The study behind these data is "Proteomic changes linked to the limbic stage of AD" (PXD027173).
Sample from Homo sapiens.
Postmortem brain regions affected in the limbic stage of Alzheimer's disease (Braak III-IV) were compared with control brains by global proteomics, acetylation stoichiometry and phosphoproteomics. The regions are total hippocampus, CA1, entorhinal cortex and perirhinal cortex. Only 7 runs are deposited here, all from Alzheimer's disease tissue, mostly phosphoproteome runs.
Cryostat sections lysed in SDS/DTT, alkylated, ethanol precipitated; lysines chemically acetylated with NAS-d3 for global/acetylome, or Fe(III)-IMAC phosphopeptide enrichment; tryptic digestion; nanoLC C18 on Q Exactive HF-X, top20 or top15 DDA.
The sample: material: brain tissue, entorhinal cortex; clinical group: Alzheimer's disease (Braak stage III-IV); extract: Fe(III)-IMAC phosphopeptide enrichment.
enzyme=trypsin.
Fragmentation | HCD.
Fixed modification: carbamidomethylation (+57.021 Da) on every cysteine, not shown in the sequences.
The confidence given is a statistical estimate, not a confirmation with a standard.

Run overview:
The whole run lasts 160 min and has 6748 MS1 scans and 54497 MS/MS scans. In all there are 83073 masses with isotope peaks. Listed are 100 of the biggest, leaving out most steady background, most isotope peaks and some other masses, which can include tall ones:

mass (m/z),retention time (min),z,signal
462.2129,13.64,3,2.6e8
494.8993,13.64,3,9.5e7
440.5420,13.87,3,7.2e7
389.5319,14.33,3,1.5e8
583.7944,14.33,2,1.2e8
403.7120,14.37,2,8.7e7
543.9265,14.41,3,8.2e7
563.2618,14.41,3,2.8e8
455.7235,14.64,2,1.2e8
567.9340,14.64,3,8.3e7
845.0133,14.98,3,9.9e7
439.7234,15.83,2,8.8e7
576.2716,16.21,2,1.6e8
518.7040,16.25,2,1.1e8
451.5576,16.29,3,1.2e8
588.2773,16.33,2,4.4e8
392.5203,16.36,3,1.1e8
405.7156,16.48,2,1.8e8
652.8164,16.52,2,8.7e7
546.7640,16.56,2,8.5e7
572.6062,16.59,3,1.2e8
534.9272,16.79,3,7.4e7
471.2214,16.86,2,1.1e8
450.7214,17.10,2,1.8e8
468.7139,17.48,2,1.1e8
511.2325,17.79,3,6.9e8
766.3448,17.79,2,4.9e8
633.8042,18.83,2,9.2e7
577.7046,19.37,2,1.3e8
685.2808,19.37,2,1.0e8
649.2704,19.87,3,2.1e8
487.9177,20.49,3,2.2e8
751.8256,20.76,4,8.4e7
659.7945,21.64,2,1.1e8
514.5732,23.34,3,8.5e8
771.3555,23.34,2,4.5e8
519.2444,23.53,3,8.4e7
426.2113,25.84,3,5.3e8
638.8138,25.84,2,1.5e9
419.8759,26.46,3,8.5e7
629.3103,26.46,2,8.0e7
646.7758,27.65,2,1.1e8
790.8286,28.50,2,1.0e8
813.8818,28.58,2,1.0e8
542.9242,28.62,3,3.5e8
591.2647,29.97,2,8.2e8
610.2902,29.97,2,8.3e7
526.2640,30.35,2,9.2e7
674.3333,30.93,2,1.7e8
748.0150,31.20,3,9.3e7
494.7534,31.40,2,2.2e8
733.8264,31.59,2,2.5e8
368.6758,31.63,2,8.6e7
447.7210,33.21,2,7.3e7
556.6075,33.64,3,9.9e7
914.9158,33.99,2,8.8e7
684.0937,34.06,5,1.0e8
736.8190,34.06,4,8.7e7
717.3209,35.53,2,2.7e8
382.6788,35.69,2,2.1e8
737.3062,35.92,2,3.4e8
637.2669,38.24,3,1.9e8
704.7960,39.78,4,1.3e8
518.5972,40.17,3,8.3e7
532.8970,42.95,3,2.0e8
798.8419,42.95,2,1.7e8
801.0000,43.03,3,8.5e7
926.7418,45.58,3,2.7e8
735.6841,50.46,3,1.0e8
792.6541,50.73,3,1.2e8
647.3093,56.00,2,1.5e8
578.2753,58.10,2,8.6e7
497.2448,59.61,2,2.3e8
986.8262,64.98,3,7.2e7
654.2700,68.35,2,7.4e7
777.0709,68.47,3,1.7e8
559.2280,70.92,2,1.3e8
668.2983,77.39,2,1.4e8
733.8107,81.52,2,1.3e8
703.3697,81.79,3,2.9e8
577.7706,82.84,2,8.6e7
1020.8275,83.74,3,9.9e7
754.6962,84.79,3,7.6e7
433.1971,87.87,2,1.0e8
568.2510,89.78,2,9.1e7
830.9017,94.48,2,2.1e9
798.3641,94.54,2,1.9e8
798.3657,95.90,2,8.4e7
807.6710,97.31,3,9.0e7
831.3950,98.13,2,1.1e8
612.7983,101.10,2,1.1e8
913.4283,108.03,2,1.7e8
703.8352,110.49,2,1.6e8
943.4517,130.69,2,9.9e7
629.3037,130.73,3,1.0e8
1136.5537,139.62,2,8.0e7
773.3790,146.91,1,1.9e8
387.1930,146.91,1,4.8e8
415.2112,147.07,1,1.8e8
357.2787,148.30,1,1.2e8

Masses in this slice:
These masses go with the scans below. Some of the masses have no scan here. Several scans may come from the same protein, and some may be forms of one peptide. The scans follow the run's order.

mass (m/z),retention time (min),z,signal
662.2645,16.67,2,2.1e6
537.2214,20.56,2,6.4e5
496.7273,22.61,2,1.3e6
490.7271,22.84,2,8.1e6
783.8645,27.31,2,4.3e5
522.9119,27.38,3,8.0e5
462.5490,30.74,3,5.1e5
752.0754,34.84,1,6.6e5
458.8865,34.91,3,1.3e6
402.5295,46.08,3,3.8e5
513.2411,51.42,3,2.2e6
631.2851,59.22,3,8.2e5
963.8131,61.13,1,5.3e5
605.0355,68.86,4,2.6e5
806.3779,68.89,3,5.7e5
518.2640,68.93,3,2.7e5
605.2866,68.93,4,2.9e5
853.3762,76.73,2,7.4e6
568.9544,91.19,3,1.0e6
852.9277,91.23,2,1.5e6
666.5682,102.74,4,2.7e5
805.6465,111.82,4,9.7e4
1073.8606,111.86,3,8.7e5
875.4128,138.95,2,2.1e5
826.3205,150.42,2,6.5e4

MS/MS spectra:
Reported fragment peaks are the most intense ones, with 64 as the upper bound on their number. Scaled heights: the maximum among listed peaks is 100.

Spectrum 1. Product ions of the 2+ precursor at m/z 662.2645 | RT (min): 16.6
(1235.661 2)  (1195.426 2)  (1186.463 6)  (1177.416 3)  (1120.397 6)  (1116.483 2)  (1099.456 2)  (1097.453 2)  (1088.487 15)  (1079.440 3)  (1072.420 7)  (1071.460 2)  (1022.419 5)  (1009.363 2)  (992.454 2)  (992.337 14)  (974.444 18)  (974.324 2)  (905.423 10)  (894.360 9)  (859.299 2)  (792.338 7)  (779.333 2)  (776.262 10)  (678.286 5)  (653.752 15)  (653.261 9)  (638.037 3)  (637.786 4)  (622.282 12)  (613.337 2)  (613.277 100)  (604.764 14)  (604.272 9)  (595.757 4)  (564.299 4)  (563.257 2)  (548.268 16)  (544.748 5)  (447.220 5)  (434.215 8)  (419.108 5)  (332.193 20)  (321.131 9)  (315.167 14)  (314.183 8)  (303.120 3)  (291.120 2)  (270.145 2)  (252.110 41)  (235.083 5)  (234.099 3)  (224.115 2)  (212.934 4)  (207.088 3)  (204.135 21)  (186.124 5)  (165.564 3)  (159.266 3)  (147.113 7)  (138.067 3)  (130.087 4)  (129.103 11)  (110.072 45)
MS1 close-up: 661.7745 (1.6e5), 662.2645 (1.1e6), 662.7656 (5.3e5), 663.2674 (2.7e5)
Labelled peaks:
147.113 → y1 +K
204.135 → y2 +G
332.193 → y3 +Q
447.220 → y4 +D
548.268 → y5 +T
792.338 → y7 +ED
905.423 → y8 +L
1072.420 → y9 +S(ph)
1186.463 → y10 +N
252.110 → b2 +HN
419.108 → b3 +S(ph)
776.262 → b6 +LED
992.337 → b8 +TD
1120.397 → b9 +Q
1177.416 → b10 +G
129.103 → y1-H2O
130.087 → y1-NH3
186.124 → y2-H2O
314.183 → y3-H2O
315.167 → y3-NH3
974.444 → y9-H3PO4
1088.487 → y10-H3PO4
544.748 → y10-H3PO4^2
234.099 → b2-H2O
235.083 → b2-NH3
321.131 → b3-H3PO4
434.215 → b4-H3PO4
563.257 → b5-H3PO4
678.286 → b6-H3PO4
779.333 → b7-H3PO4
859.299 → b7-H2O
894.360 → b8-H3PO4
974.324 → b8-H2O
1022.419 → b9-H3PO4
1079.440 → b10-H3PO4
224.115 → a2
613.277 → precursor-H3PO4^2
653.261 → precursor-H2O^2
653.752 → precursor-NH3^2
110.072 → H immonium
Top hit: HNS(ph)LEDTDQGK, probability 99%
From: BTB/POZ domain-containing protein KCTD4 (KCTD4, Q8WVF5)

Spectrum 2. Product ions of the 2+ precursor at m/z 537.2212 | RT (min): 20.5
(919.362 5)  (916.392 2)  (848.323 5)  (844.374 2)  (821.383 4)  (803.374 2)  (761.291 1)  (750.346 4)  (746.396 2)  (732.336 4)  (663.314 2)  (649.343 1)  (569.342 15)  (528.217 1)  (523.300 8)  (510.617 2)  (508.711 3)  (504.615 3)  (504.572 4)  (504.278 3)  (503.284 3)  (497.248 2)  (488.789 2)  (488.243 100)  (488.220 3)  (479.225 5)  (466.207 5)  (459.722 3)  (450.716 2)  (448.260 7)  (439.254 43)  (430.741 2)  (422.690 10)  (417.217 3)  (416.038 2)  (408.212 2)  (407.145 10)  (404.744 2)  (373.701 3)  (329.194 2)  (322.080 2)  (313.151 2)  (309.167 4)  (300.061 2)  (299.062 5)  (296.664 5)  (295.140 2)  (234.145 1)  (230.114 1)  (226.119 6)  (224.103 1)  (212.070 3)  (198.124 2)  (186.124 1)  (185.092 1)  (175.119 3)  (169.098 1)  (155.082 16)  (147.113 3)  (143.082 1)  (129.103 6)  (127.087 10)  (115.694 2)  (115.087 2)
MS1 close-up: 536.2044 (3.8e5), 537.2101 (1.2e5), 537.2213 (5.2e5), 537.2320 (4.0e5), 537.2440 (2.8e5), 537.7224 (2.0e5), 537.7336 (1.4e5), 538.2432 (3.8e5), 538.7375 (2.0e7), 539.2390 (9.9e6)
Labelled peaks:
147.113 → y1 +K
234.145 → y2 +S
761.291 → y6
848.323 → y7 +S
919.362 → y8 +A
508.711 → y9^2 +P
155.082 → b2 +GP
226.119 → b3 +A
313.151 → b4 +S
129.103 → y1-H2O
503.284 → y5-H3PO4
663.314 → y6-H3PO4
750.346 → y7-H3PO4
821.383 → y8-H3PO4
459.722 → y9-H3PO4^2
295.140 → b4-H2O
127.087 → a2
198.124 → a3
528.217 → precursor-H2O^2
Top hit: GPASCSS(ph)LSK, probability 55%; GPASCS(ph)SLSK, probability 35%; GPASCSSLS(ph)K, probability 5%
Localization is not certain.
From: Rho guanine nucleotide exchange factor 6 (ARHGEF6, Q15052)

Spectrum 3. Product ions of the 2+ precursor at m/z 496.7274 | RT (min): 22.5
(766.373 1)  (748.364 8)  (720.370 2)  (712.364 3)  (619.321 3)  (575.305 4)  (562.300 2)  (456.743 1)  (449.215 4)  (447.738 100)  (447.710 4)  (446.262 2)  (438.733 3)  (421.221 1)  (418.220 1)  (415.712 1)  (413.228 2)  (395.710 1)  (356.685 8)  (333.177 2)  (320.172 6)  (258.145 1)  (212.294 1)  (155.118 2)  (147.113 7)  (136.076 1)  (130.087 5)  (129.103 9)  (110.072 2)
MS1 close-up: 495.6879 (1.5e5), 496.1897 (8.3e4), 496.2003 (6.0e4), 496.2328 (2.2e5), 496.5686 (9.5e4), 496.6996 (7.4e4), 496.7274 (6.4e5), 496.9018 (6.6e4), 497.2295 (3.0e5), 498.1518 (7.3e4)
Labelled peaks:
147.113 → y1 +K
333.177 → y3 +GE
446.262 → y4 +I
575.305 → y5 +E
712.364 → y6 +H
356.685 → y6^2
413.228 → y7^2 +L
129.103 → y1-H2O
130.087 → y1-NH3
258.145 → y2-H2O
320.172 → b3-H3PO4
449.215 → b4-H3PO4
562.300 → b5-H3PO4
619.321 → b6-H3PO4
748.364 → b7-H3PO4
447.738 → precursor-H3PO4^2
110.072 → H immonium
Top hit: S(ph)LHEIGEK, probability 99%
From: Fibroblast growth factor 12 (FGF12, P61328)

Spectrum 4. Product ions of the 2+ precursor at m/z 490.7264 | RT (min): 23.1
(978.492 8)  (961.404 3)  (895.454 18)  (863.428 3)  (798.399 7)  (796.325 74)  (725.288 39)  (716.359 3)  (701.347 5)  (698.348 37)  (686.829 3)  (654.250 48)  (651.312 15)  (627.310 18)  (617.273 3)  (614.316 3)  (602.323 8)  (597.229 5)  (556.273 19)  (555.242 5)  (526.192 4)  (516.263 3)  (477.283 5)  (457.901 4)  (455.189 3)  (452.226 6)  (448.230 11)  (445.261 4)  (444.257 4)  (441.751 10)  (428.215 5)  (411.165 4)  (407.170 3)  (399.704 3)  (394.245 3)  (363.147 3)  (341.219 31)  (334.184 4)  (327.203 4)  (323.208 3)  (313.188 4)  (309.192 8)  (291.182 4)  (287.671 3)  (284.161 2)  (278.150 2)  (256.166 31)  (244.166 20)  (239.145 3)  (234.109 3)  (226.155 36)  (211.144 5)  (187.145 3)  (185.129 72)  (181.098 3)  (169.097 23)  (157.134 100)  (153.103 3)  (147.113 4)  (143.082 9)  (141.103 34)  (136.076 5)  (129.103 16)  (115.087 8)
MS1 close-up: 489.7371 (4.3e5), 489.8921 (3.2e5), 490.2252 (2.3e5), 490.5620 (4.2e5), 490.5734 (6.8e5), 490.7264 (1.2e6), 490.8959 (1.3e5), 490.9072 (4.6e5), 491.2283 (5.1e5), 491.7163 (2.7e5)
Labelled peaks:
147.113 → y1 +K
244.166 → y2 +P
411.165 → y3 +S(ph)
526.192 → y4 +D
597.229 → y5 +A
654.250 → y6 +G
725.288 → y7 +A
363.147 → y7^2
796.325 → y8 +A
185.129 → b2 +AL
256.166 → b3 +A
327.203 → b4 +A
129.103 → y1-H2O
226.155 → y2-H2O
313.188 → y3-H3PO4
428.215 → y4-H3PO4
556.273 → y6-H3PO4
627.310 → y7-H3PO4
698.348 → y8-H3PO4
309.192 → b4-H2O
157.134 → a2
115.087 → internal AA-CO
143.082 → internal AA
Top hit: ALAAGADS(ph)PK, probability 99%
From: TBC1 domain family member 10B (TBC1D10B, Q4KMP7)

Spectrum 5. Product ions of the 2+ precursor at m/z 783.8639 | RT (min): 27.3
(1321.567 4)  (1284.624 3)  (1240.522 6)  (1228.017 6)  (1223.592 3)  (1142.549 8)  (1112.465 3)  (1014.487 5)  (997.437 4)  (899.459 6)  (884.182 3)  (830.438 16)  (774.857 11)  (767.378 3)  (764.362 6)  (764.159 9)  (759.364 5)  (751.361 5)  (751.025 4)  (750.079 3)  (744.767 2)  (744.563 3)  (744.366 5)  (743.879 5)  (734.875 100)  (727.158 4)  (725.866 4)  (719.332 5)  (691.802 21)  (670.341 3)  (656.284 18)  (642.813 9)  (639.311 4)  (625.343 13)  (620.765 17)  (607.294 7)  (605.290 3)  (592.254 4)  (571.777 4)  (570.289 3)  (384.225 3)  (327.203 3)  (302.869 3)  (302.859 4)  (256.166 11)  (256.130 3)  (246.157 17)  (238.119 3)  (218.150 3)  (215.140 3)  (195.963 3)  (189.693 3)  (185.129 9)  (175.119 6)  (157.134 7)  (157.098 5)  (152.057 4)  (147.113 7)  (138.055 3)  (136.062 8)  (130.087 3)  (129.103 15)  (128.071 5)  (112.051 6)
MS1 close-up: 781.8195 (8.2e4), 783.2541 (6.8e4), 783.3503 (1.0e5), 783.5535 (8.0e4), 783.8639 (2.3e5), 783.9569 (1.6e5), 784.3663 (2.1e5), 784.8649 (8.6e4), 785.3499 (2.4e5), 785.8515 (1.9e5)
Compared with scan 4, the neutral mass is about 586.27 Da heavier. The peaks in common include that scan's b2, b3 and b4. Shifted by that mass, divided by the ion's charge: scan 4's y2 to 830.438 (y7 here), y3 to 997.437 (y8 here), y4 to 1112.465 (y9 here), y6 to 1240.522 (y11 here), y7^2 to 656.284 (y12^2 here).
Labelled peaks:
175.119 → y1 +R
246.157 → y2 +A
605.290 → y5 +TEE
830.438 → y7 +PK
997.437 → y8 +S(ph)
1112.465 → y9 +D
592.254 → y10^2 +A
1240.522 → y11 +G
620.765 → y11^2
656.284 → y12^2 +A
691.802 → y13^2 +A
185.129 → b2 +AL
256.166 → b3 +A
327.203 → b4 +A
384.225 → b5 +G
570.289 → b7 +AD
1321.567 → b13
899.459 → y8-H3PO4
1014.487 → y9-H3PO4
1142.549 → y11-H3PO4
571.777 → y11-H3PO4^2
607.294 → y12-H3PO4^2
1284.624 → y13-H3PO4
642.813 → y13-H3PO4^2
639.311 → b8-H3PO4
1223.592 → b13-H3PO4
157.134 → a2
734.875 → precursor-H3PO4^2
774.857 → precursor-H2O^2
Top hit: ALAAGADS(ph)PKTEEAR, probability 99%
From: TBC1 domain family member 10B (TBC1D10B, Q4KMP7)

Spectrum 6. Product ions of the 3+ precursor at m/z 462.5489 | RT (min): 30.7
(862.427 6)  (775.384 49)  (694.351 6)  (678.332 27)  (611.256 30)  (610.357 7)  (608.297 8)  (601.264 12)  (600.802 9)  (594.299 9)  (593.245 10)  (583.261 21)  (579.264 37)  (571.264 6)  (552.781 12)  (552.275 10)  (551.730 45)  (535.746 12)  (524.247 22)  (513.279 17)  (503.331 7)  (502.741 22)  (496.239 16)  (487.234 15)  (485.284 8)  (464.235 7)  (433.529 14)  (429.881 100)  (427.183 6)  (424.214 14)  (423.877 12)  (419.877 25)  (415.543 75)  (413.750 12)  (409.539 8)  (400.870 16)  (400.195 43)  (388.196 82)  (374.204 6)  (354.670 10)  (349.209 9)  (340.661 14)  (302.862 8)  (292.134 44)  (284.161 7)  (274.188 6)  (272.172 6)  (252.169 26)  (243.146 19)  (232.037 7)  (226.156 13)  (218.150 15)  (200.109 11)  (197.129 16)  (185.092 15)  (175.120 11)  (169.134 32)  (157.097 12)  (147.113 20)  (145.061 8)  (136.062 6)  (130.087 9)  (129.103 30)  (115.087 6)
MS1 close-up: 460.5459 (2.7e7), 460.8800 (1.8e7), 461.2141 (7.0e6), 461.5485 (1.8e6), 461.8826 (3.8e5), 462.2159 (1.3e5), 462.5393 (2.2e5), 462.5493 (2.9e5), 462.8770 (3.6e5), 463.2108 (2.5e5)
Labelled peaks:
147.113 → y1 +K
349.209 → y3 +TT
464.235 → y4 +D
579.264 → y5 +D
678.332 → y6 +V
775.384 → y7 +P
388.196 → y7^2
611.256 → b5
129.103 → y1-H2O
130.087 → y1-NH3
400.195 → b4-H3PO4
513.279 → b5-H3PO4
593.245 → b5-H2O
583.261 → a5
427.183 → internal PVDD
Top hit: S(ph)RSSLPVDDTTK, probability 50%; SRS(ph)SLPVDDTTK, probability 40%; SRSS(ph)LPVDDTTK, probability 5%
Localization is not certain.
From: Adenylate kinase isoenzyme 5 (AK5, Q9Y6K8)

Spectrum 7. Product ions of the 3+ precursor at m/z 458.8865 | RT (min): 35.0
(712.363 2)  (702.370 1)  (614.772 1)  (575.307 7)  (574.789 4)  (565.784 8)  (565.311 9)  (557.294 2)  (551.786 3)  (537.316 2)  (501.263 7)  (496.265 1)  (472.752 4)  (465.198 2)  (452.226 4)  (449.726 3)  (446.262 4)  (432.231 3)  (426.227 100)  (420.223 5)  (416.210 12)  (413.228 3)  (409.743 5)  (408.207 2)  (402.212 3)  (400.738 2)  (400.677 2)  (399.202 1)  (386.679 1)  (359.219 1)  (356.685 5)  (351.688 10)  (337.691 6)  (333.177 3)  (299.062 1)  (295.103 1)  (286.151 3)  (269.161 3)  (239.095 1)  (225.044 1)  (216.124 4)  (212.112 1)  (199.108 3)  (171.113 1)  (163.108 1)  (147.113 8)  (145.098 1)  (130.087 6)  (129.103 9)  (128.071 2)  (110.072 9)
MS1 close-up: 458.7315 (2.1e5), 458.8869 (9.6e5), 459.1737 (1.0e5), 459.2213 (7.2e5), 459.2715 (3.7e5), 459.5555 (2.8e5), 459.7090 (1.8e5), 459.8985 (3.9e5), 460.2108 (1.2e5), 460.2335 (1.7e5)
Compared with scan 3, the neutral mass is about 382.20 Da heavier. The peaks in common include that scan's y1, y3, y4, y5, y6, y6^2 and y7^2.
Labelled peaks:
147.113 → y1 +K
333.177 → y3 +GE
446.262 → y4 +I
575.307 → y5 +E
712.363 → y6 +H
356.685 → y6^2
413.228 → y7^2 +L
286.151 → b2 +RE
400.677 → b6^2
465.198 → b7^2 +E
614.772 → b10^2 +IGE
129.103 → y1-H2O
130.087 → y1-NH3
557.294 → y5-H2O
496.265 → y9-H3PO4^2
452.226 → b4-H3PO4
565.311 → b5-H3PO4
702.370 → b6-H3PO4
351.688 → b6-H3PO4^2
416.210 → b7-H3PO4^2
472.752 → b8-H3PO4^2
501.263 → b9-H3PO4^2
565.784 → b10-H3PO4^2
426.227 → precursor-H3PO4^3
171.113 → internal IG
110.072 → H immonium
Top hit: REPS(ph)LHEIGEK, probability 99%
From: Fibroblast growth factor 12 (FGF12, P61328)

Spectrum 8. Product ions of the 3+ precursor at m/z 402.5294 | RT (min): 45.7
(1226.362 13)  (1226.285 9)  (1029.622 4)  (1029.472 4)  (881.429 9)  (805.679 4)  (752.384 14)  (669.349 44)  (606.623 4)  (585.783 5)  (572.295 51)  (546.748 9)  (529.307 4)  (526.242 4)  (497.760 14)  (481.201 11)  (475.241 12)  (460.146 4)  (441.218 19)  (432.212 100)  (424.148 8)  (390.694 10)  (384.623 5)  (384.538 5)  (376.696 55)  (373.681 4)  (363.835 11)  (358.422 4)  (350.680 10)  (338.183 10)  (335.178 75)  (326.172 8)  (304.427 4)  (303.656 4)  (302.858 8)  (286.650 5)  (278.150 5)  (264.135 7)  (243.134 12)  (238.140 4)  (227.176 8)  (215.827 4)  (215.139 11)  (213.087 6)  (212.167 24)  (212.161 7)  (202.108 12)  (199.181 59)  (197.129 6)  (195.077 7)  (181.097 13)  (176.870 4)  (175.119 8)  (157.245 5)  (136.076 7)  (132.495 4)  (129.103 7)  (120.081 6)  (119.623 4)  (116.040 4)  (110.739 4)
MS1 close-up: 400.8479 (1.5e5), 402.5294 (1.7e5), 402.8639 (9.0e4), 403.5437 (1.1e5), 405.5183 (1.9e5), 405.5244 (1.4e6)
Labelled peaks:
338.183 → y2 +RY
475.241 → y3 +H
572.295 → y4 +P
286.650 → y4^2
669.349 → y5 +P
335.178 → y5^2
546.748 → y8^2 +IET(ph)
227.176 → b2 +II
752.384 → y6-H3PO4
376.696 → y6-H3PO4^2
881.429 → y7-H3PO4
441.218 → y7-H3PO4^2
481.201 → y7-H2O^2
497.760 → y8-H3PO4^2
199.181 → a2
215.139 → internal IE-CO
243.134 → internal IE
424.148 → internal IET(ph)
136.076 → Y immonium
Top hit: IIET(ph)PPHRY, probability 99%
From: Calsyntenin-3 (CLSTN3, Q9BQT9)

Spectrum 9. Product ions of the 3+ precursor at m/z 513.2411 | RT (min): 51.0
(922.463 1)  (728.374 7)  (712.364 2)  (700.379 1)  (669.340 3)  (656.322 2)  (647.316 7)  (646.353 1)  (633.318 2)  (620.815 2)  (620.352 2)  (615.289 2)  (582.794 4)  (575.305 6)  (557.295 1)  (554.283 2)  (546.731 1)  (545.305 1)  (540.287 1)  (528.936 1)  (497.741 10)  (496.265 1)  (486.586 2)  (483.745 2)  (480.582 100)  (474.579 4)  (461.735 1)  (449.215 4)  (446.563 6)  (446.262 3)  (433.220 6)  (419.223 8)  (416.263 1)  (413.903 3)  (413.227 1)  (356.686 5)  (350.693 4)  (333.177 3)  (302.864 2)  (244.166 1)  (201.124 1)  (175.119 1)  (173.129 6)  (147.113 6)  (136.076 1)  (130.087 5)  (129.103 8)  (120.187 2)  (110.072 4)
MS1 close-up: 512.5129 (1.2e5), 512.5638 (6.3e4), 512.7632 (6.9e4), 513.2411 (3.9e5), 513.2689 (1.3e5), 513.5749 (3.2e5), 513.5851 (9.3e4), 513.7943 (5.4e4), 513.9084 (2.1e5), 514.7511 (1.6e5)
Compared with scan 7, the neutral mass is about 163.06 Da heavier. The peaks in common include that scan's y1, y3, y4, y5, y6, y6^2 and y7^2. Shifted by that mass, divided by the ion's charge: that scan's b2 to 449.215 (b3 here), b7^2 to 546.731 (b8^2 here).
Labelled peaks:
147.113 → y1 +K
333.177 → y3 +GE
446.262 → y4 +I
575.305 → y5 +E
712.364 → y6 +H
356.686 → y6^2
413.227 → y7^2 +L
449.215 → b3 +YRE
546.731 → b8^2
129.103 → y1-H2O
130.087 → y1-NH3
557.295 → y5-H2O
496.265 → y9-H3PO4^2
615.289 → b5-H3PO4
728.374 → b6-H3PO4
433.220 → b7-H3PO4^2
497.741 → b8-H3PO4^2
554.283 → b9-H3PO4^2
582.794 → b10-H3PO4^2
647.316 → b11-H3PO4^2
480.582 → precursor-H3PO4^3
110.072 → H immonium
136.076 → Y immonium
Top hit: YREPS(ph)LHEIGEK, probability 99%
From: Fibroblast growth factor 12 (FGF12, P61328)

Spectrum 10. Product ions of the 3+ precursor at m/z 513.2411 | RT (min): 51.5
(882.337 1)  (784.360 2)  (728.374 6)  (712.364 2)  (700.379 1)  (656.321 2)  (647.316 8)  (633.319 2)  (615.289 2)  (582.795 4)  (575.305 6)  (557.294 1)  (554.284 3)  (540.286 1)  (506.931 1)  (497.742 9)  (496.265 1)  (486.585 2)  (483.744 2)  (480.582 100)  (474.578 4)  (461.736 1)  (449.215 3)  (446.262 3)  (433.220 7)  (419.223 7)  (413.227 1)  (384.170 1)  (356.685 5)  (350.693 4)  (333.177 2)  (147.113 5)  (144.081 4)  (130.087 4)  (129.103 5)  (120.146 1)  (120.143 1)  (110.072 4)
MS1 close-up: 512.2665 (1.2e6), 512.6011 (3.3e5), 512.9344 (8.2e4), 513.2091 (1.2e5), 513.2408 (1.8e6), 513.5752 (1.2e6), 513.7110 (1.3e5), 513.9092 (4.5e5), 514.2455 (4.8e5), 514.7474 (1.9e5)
The same precursor as scan 9. Shared peaks include scan 9's b3, y1, y3, y4, y5, y6, y6^2 and y7^2.
Labelled peaks:
147.113 → y1 +K
333.177 → y3 +GE
446.262 → y4 +I
575.305 → y5 +E
712.364 → y6 +H
356.685 → y6^2
413.227 → y7^2 +L
449.215 → b3 +YRE
129.103 → y1-H2O
130.087 → y1-NH3
557.294 → y5-H2O
496.265 → y9-H3PO4^2
615.289 → b5-H3PO4
728.374 → b6-H3PO4
433.220 → b7-H3PO4^2
497.742 → b8-H3PO4^2
554.284 → b9-H3PO4^2
582.795 → b10-H3PO4^2
647.316 → b11-H3PO4^2
480.582 → precursor-H3PO4^3
110.072 → H immonium
Top hit: YREPS(ph)LHEIGEK, probability 99%
From: Fibroblast growth factor 12 (FGF12, P61328)

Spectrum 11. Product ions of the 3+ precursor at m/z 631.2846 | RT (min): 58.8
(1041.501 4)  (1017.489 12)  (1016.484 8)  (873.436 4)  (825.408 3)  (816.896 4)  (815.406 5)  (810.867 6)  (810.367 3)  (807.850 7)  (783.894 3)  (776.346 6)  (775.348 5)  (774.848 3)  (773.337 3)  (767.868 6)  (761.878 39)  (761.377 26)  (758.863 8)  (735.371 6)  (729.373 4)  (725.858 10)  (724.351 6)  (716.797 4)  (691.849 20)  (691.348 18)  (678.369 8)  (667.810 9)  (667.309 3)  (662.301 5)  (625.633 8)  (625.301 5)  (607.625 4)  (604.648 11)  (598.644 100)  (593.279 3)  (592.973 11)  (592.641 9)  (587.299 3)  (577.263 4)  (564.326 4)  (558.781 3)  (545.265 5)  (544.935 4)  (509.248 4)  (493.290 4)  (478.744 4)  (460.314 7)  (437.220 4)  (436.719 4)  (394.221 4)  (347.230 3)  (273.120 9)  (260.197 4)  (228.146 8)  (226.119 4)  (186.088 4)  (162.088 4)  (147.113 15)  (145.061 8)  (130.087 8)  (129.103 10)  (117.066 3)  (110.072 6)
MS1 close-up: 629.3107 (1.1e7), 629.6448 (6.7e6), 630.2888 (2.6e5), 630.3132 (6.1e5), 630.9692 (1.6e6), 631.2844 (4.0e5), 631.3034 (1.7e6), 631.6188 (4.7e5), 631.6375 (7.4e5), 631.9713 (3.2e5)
Labelled peaks:
815.406 → y7
1041.501 → y9 +PE
691.348 → y12^2 +PSR
774.848 → y13^2 +S(ph)
810.367 → y14^2 +A
145.061 → b2 +SG
273.120 → b3 +Q
725.858 → y13-H3PO4^2
761.377 → y14-H3PO4^2
825.408 → y15-H3PO4^2
117.066 → a2
691.849 → y12^2+i
761.878 → y14-H3PO4^2+i
775.348 → y13^2+i
810.867 → y14^2+i
Top hit: SGQAS(ph)PSRPESPRPPFD, probability 90%
From: Dynamin-1 (DNM1, Q05193)

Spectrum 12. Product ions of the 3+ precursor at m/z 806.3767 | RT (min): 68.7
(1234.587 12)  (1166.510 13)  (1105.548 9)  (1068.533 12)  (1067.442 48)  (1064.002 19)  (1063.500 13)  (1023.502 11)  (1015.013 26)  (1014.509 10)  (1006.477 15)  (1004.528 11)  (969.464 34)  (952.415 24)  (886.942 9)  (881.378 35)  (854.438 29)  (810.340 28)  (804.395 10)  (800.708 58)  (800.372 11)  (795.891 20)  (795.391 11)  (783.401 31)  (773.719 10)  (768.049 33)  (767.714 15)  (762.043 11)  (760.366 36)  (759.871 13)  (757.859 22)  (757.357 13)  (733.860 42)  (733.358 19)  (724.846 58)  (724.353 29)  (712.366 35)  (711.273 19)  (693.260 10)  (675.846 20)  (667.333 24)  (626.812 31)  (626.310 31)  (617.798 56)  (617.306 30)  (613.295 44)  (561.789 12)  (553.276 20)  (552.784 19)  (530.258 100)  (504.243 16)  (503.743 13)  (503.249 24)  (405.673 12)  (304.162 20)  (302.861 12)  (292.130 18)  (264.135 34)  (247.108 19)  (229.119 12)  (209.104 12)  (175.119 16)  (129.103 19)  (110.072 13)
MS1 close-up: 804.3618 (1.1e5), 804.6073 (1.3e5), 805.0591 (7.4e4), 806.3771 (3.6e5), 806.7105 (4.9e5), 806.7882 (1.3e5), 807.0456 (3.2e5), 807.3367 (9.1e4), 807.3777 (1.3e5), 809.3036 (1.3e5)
Labelled peaks:
175.119 → y1 +R
304.162 → y2 +E
530.258 → y4 +PE
711.273 → y5 +T(ph)
810.340 → y6 +V
405.673 → y6^2
881.378 → y7 +A
952.415 → y8 +A
1067.442 → y9 +D
1166.510 → y10 +V
969.464 → y17^2
1063.500 → y19^2 +TS
292.130 → b2 +QY
1023.502 → b9
561.789 → b10^2 +V
626.310 → b11^2 +E
675.846 → b12^2 +V
733.358 → b13^2 +D
804.395 → b15^2 +AA
613.295 → y5-H3PO4
693.260 → y5-H2O
712.366 → y6-H3PO4
783.401 → y7-H3PO4
854.438 → y8-H3PO4
1068.533 → y10-H3PO4
1014.509 → y19-H3PO4^2
1006.477 → b9-NH3
503.249 → b9-H2O^2
503.743 → b9-NH3^2
1105.548 → b10-NH3
552.784 → b10-H2O^2
553.276 → b10-NH3^2
1234.587 → b11-NH3
617.306 → b11-H2O^2
617.798 → b11-NH3^2
667.333 → b12-NH3^2
724.353 → b13-H2O^2
724.846 → b13-NH3^2
759.871 → b14-H2O^2
760.366 → b14-NH3^2
795.391 → b15-H2O^2
264.135 → a2
773.719 → precursor-H3PO4^3
800.372 → precursor-H2O^3
800.708 → precursor-NH3^3
229.119 → internal VE
110.072 → H immonium
504.243 → b9-NH3^2+i
626.812 → b11^2+i
795.891 → b15-H2O^2+i
1064.002 → y19^2+i
Top hit: QYTSIHHGVVEVDAAVT(ph)PEER, probability 99%
From: Amyloid-beta precursor protein (APP, P05067)

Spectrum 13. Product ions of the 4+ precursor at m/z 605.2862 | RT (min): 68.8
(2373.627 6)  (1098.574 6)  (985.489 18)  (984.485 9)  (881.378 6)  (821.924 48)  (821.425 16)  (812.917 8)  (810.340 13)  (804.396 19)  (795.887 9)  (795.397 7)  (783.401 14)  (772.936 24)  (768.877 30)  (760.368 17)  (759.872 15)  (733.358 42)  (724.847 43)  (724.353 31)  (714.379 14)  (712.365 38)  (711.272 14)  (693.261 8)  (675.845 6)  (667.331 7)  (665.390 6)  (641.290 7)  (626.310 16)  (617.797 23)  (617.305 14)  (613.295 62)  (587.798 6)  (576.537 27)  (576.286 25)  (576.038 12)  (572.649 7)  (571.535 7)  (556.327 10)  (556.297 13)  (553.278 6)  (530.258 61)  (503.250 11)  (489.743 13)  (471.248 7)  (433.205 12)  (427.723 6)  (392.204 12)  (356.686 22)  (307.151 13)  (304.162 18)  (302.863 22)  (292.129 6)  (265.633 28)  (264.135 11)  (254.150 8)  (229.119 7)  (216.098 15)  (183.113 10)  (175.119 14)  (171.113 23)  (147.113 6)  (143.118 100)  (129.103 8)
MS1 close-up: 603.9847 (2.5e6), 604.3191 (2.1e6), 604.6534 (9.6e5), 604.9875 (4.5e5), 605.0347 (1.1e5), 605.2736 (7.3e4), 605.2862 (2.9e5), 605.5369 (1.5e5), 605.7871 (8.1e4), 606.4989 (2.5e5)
Labelled peaks:
175.119 → y1 +R
304.162 → y2 +E
433.205 → y3 +E
530.258 → y4 +P
265.633 → y4^2
711.272 → y5 +T(ph)
810.340 → y6 +V
881.378 → y7 +A
292.129 → b2 +QY
626.310 → b11^2
675.845 → b12^2 +V
733.358 → b13^2 +D
768.877 → b14^2 +A
804.396 → b15^2 +A
613.295 → y5-H3PO4
693.261 → y5-H2O
307.151 → y5-H3PO4^2
712.365 → y6-H3PO4
356.686 → y6-H3PO4^2
783.401 → y7-H3PO4
392.204 → y7-H3PO4^2
427.723 → y8-H3PO4^2
503.250 → b9-H2O^2
553.278 → b10-NH3^2
617.305 → b11-H2O^2
617.797 → b11-NH3^2
667.331 → b12-NH3^2
724.353 → b13-H2O^2
724.847 → b13-NH3^2
759.872 → b14-H2O^2
760.368 → b14-NH3^2
795.397 → b15-H2O^2
795.887 → b15-NH3^2
264.135 → a2
143.118 → internal AV-CO
171.113 → internal AV
229.119 → internal VE
Top hit: QYTSIHHGVVEVDAAVT(ph)PEER selected as M+1, probability 99%
From: Amyloid-beta precursor protein (APP, P05067)

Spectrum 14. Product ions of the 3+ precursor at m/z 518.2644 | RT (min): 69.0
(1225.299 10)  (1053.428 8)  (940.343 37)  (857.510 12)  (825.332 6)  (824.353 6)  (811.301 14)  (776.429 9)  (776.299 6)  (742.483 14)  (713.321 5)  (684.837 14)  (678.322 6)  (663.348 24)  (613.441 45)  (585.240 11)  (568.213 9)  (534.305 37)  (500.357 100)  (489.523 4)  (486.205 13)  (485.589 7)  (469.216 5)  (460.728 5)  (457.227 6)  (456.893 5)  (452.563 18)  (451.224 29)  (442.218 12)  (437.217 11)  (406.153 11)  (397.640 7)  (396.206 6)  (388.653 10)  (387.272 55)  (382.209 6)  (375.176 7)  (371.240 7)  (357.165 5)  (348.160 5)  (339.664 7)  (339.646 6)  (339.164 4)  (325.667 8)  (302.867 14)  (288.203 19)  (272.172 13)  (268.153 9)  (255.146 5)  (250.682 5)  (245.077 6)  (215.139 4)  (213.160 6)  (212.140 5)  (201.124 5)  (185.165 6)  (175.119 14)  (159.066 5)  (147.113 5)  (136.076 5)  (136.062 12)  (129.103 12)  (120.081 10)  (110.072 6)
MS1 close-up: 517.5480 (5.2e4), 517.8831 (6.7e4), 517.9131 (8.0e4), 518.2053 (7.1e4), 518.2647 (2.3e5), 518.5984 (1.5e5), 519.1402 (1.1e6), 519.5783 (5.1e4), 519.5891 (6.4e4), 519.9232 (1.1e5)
Labelled peaks:
175.119 → y1 +R
288.203 → y2 +I
387.272 → y3 +V
500.357 → y4 +L
250.682 → y4^2
613.441 → y5 +I
742.483 → y6 +E
857.510 → y7 +D
568.213 → b5
811.301 → b7 +QD
406.153 → b7^2
940.343 → b8 +E
1053.428 → b9 +I
212.140 → b2-H3PO4
713.321 → b7-H3PO4
357.165 → b7-H3PO4^2
397.640 → b7-NH3^2
185.165 → internal LV-CO
213.160 → internal LV
245.077 → internal DE
Top hit: KT(ph)SGNQDEILVIR, probability 55%; KTS(ph)GNQDEILVIR, probability 45%
Localization is not certain.
From: Dynamin-1 (DNM1, Q05193)

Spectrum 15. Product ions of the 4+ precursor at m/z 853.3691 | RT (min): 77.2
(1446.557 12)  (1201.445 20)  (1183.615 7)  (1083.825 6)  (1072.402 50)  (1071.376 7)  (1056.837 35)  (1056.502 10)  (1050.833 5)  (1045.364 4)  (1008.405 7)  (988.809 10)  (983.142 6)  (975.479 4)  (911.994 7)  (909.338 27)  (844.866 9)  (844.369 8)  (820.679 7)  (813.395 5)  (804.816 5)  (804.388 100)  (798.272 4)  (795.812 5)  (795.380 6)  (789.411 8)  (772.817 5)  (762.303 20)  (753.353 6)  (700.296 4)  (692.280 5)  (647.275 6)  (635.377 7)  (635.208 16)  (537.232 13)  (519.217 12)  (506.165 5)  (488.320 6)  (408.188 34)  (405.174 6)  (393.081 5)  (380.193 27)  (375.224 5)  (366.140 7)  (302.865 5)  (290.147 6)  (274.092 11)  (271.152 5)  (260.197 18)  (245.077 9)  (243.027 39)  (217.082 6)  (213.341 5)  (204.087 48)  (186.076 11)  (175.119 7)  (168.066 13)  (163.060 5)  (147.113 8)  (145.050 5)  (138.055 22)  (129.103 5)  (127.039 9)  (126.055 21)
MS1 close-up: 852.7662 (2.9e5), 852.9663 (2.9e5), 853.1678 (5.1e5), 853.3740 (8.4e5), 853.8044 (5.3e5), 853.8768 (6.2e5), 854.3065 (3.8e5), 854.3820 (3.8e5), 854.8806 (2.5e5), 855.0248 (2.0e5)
Labelled peaks: none made
Top hit: no reliable match

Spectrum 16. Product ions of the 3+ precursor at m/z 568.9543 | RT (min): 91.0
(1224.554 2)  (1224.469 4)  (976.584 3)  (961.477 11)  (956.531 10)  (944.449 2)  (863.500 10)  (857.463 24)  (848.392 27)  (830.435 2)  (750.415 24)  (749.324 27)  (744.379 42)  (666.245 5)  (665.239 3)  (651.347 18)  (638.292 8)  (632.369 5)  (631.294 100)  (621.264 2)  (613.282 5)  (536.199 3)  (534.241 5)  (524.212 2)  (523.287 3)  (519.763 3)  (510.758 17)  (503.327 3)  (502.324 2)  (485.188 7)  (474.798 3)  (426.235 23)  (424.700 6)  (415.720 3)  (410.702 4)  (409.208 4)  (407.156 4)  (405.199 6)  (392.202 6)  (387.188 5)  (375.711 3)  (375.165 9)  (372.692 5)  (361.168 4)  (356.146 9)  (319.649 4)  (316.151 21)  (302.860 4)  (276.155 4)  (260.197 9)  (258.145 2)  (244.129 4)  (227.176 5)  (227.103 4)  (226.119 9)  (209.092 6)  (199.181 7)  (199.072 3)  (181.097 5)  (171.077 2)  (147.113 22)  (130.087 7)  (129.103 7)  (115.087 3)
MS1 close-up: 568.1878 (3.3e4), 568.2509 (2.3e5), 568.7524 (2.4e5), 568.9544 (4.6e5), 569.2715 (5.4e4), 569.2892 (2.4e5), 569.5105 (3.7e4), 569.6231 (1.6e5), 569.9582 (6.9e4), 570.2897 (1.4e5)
Labelled peaks:
147.113 → y1 +K
276.155 → y2 +E
405.199 → y3 +E
534.241 → y4 +E
631.294 → y5 +P
316.151 → y5^2
744.379 → y6 +L
372.692 → y6^2
857.463 → y7 +L
956.531 → y8 +V
244.129 → b2 +KD
524.212 → b4 +S(ph)I
621.264 → b5 +P
749.324 → b6 +Q
375.165 → b6^2
848.392 → b7 +V
424.700 → b7^2
961.477 → b8 +L
129.103 → y1-H2O
130.087 → y1-NH3
258.145 → y2-H2O
387.188 → y3-H2O
613.282 → y5-H2O
226.119 → b2-H2O
227.103 → b2-NH3
426.235 → b4-H3PO4
523.287 → b5-H3PO4
651.347 → b6-H3PO4
750.415 → b7-H3PO4
375.711 → b7-H3PO4^2
863.500 → b8-H3PO4
944.449 → b8-NH3
976.584 → b9-H3PO4
199.181 → internal LL-CO
227.176 → internal LL
356.146 → internal PEE
485.188 → internal PEEE
Top hit: KDS(ph)IPQVLLPEEEK, probability 99%
From: Rho guanine nucleotide exchange factor 6 (ARHGEF6, Q15052)

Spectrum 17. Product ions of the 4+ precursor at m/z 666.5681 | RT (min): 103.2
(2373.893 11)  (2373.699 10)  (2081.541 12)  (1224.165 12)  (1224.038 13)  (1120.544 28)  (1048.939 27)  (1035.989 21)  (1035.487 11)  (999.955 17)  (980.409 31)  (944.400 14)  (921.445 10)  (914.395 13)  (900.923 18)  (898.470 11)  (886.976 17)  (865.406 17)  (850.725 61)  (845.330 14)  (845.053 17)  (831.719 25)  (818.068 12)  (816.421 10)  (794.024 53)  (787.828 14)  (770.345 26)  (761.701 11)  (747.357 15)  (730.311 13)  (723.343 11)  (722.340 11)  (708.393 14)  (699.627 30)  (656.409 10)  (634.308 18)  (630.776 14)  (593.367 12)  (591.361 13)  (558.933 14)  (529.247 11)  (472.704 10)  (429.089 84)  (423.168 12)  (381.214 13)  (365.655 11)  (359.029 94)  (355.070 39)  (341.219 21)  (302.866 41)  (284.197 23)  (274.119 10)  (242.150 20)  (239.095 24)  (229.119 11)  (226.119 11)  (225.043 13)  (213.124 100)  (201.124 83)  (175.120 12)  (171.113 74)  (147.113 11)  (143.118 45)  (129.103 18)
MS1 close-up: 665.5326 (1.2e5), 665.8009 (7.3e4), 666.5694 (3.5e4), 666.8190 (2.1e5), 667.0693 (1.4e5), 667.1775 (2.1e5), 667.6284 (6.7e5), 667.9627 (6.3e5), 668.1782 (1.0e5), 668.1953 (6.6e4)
Labelled peaks: none made
Top hit: unknown

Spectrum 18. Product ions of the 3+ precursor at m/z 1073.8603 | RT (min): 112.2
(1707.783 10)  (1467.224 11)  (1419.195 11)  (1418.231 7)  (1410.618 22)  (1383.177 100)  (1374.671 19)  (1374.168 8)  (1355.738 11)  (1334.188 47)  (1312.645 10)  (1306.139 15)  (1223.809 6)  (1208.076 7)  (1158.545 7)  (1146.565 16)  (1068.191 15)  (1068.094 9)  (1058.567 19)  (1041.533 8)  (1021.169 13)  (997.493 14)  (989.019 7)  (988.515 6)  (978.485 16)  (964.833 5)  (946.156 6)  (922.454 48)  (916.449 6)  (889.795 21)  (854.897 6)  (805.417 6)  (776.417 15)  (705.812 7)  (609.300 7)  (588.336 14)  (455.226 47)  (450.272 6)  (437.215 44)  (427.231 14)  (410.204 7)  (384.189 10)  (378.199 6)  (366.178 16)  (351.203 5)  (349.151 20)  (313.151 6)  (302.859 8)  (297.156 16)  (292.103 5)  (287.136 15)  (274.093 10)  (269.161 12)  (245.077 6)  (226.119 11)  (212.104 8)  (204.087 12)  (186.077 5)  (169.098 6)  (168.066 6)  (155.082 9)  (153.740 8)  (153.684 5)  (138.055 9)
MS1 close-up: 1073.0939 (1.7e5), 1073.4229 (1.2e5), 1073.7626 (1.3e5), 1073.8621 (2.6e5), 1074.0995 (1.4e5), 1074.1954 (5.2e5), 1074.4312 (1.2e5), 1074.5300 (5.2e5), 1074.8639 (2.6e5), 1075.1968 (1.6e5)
Labelled peaks:
378.199 → y4
588.336 → y6 +PL
776.417 → y8 +ST
1146.565 → y12
1707.783 → y17
1158.545 → y23^2
1208.076 → y24^2 +V
1306.139 → y26^2 +PV
1383.177 → y28^2 +PG
1467.224 → y30^2 +PA
997.493 → y31^3 +G
1021.169 → y32^3 +A
287.136 → b4
384.189 → b5 +P
455.226 → b6 +A
609.300 → b8 +PG
805.417 → b10 +PV
1312.645 → y14-H2O
1334.188 → y28-H3PO4^2
1374.168 → y28-H2O^2
1374.671 → y28-NH3^2
1418.231 → y30-H3PO4^2
212.104 → b3-H2O
366.178 → b5-H2O
437.215 → b6-H2O
1058.567 → b13-H2O
988.515 → b22-H3PO4^2
427.231 → a6
1068.191 → precursor-NH3^3
155.082 → internal GP
169.098 → internal PA
226.119 → internal AGP
297.156 → internal AGPA
313.151 → internal SAGP
351.203 → internal PGPV
450.272 → internal PGPVV
989.019 → b22-H3PO4^2+i
Top hit: ASAGPAPGPVVTAEGLHPS(ph)LPSPTGN(deam)STPLGSSK, probability 90%
From: TBC1 domain family member 10B (TBC1D10B, Q4KMP7)

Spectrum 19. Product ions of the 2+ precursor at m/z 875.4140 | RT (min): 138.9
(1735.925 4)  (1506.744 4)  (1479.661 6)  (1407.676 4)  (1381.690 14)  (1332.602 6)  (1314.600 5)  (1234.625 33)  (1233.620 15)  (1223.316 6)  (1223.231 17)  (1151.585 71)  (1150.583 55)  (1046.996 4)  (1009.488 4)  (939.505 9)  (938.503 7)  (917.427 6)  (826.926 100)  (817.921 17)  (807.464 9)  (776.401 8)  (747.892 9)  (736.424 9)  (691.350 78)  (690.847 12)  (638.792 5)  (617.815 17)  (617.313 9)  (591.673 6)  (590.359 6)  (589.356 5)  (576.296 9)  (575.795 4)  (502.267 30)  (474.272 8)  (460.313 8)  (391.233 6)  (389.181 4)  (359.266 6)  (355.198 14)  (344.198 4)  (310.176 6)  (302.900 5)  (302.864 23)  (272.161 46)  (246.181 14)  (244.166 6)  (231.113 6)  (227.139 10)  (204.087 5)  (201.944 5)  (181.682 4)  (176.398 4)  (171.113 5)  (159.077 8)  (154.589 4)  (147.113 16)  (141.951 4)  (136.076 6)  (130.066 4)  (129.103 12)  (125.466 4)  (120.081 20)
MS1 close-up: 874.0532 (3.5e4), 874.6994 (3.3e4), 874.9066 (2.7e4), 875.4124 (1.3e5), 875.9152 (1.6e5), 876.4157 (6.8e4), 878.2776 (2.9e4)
Labelled peaks:
147.113 → y1 +K
246.181 → y2 +V
359.266 → y3 +I
460.313 → y4 +T
589.356 → y5 +E
736.424 → y6 +F
807.464 → y7 +A
938.503 → y8 +M
1150.583 → y10 +PD
575.795 → y10^2
159.077 → b2 +TG
272.161 → b3 +L
129.103 → y1-H2O
1233.620 → y11-H3PO4
617.313 → y11-H3PO4^2
690.847 → y12-H3PO4^2
502.267 → b5-H3PO4
244.166 → a3
120.081 → F immonium
1151.585 → y10+i
Top hit: TGLFT(ph)PDMAFETIVK, probability 99%
From: Dynamin-1 (DNM1, Q05193)

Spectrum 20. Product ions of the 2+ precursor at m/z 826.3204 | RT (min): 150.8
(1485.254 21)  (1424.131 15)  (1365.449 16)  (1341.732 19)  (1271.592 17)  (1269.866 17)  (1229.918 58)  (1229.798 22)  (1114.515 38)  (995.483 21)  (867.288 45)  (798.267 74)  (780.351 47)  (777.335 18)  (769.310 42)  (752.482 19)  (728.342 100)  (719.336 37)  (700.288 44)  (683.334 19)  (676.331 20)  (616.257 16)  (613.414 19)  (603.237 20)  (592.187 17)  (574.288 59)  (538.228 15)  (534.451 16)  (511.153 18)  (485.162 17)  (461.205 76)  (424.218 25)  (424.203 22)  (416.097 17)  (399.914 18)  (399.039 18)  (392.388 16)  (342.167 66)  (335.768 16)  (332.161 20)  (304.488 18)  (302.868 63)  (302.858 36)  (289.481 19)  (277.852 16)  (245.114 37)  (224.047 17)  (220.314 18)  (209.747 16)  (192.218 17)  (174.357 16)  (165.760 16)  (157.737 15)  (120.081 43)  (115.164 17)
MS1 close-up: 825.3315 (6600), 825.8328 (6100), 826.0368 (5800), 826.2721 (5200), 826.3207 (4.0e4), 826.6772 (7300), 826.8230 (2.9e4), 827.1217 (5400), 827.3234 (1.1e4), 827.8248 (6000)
Labelled peaks: none made
Top hit: no confident match

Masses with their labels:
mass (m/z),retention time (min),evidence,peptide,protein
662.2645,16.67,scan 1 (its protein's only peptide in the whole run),HNS(ph)LEDTDQGK,KCTD4 (rests on one peptide)
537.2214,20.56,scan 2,GPASCSS(ph)LSK (site uncertain),ARHGEF6
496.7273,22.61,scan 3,S(ph)LHEIGEK,FGF12
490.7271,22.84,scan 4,ALAAGADS(ph)PK,TBC1D10B
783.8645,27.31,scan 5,ALAAGADS(ph)PKTEEAR,TBC1D10B
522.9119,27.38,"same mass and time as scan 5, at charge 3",ALAAGADS(ph)PKTEEAR,TBC1D10B
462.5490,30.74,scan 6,S(ph)RSSLPVDDTTK (site uncertain),AK5
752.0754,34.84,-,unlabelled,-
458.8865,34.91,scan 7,REPS(ph)LHEIGEK,FGF12
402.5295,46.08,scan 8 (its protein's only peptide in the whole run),IIET(ph)PPHRY,CLSTN3 (rests on one peptide)
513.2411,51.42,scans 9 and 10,YREPS(ph)LHEIGEK,FGF12
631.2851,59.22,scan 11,SGQAS(ph)PSRPESPRPPFD,DNM1
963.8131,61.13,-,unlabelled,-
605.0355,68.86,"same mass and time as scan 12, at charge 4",QYTSIHHGVVEVDAAVT(ph)PEER,APP
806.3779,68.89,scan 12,QYTSIHHGVVEVDAAVT(ph)PEER,APP
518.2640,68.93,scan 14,KT(ph)SGNQDEILVIR (site uncertain),DNM1
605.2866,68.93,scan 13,QYTSIHHGVVEVDAAVT(ph)PEER selected as M+1,APP
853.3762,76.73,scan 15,unlabelled,-
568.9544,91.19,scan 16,KDS(ph)IPQVLLPEEEK,ARHGEF6
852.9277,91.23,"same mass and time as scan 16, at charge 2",KDS(ph)IPQVLLPEEEK,ARHGEF6
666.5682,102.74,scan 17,unlabelled,-
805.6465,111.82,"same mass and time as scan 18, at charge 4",ASAGPAPGPVVTAEGLHPS(ph)LPSPTGN(deam)STPLGSSK,TBC1D10B
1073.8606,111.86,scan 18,ASAGPAPGPVVTAEGLHPS(ph)LPSPTGN(deam)STPLGSSK,TBC1D10B
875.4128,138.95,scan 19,TGLFT(ph)PDMAFETIVK,DNM1
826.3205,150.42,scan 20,unlabelled,-

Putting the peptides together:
- Scans 2 and 16: 2 peptides of Rho guanine nucleotide exchange factor 6 (ARHGEF6, Q15052). These scans cover residues 549-558 and 682-695 of its 776 residues.
- Scans 3, 7, 9 and 10: 3 peptides of Fibroblast growth factor 12 (FGF12, P61328). These scans cover residues 208-219 of its 243 residues.
- Scans 4, 5 and 18: 3 peptides of TBC1 domain family member 10B (TBC1D10B, Q4KMP7). These scans cover residues 125-139 and 686-719 of its 808 residues.
- Scans 11, 14 and 19: 3 peptides of Dynamin-1 (DNM1, Q05193). These scans cover residues 400-414, 510-522 and 847-863 of its 864 residues.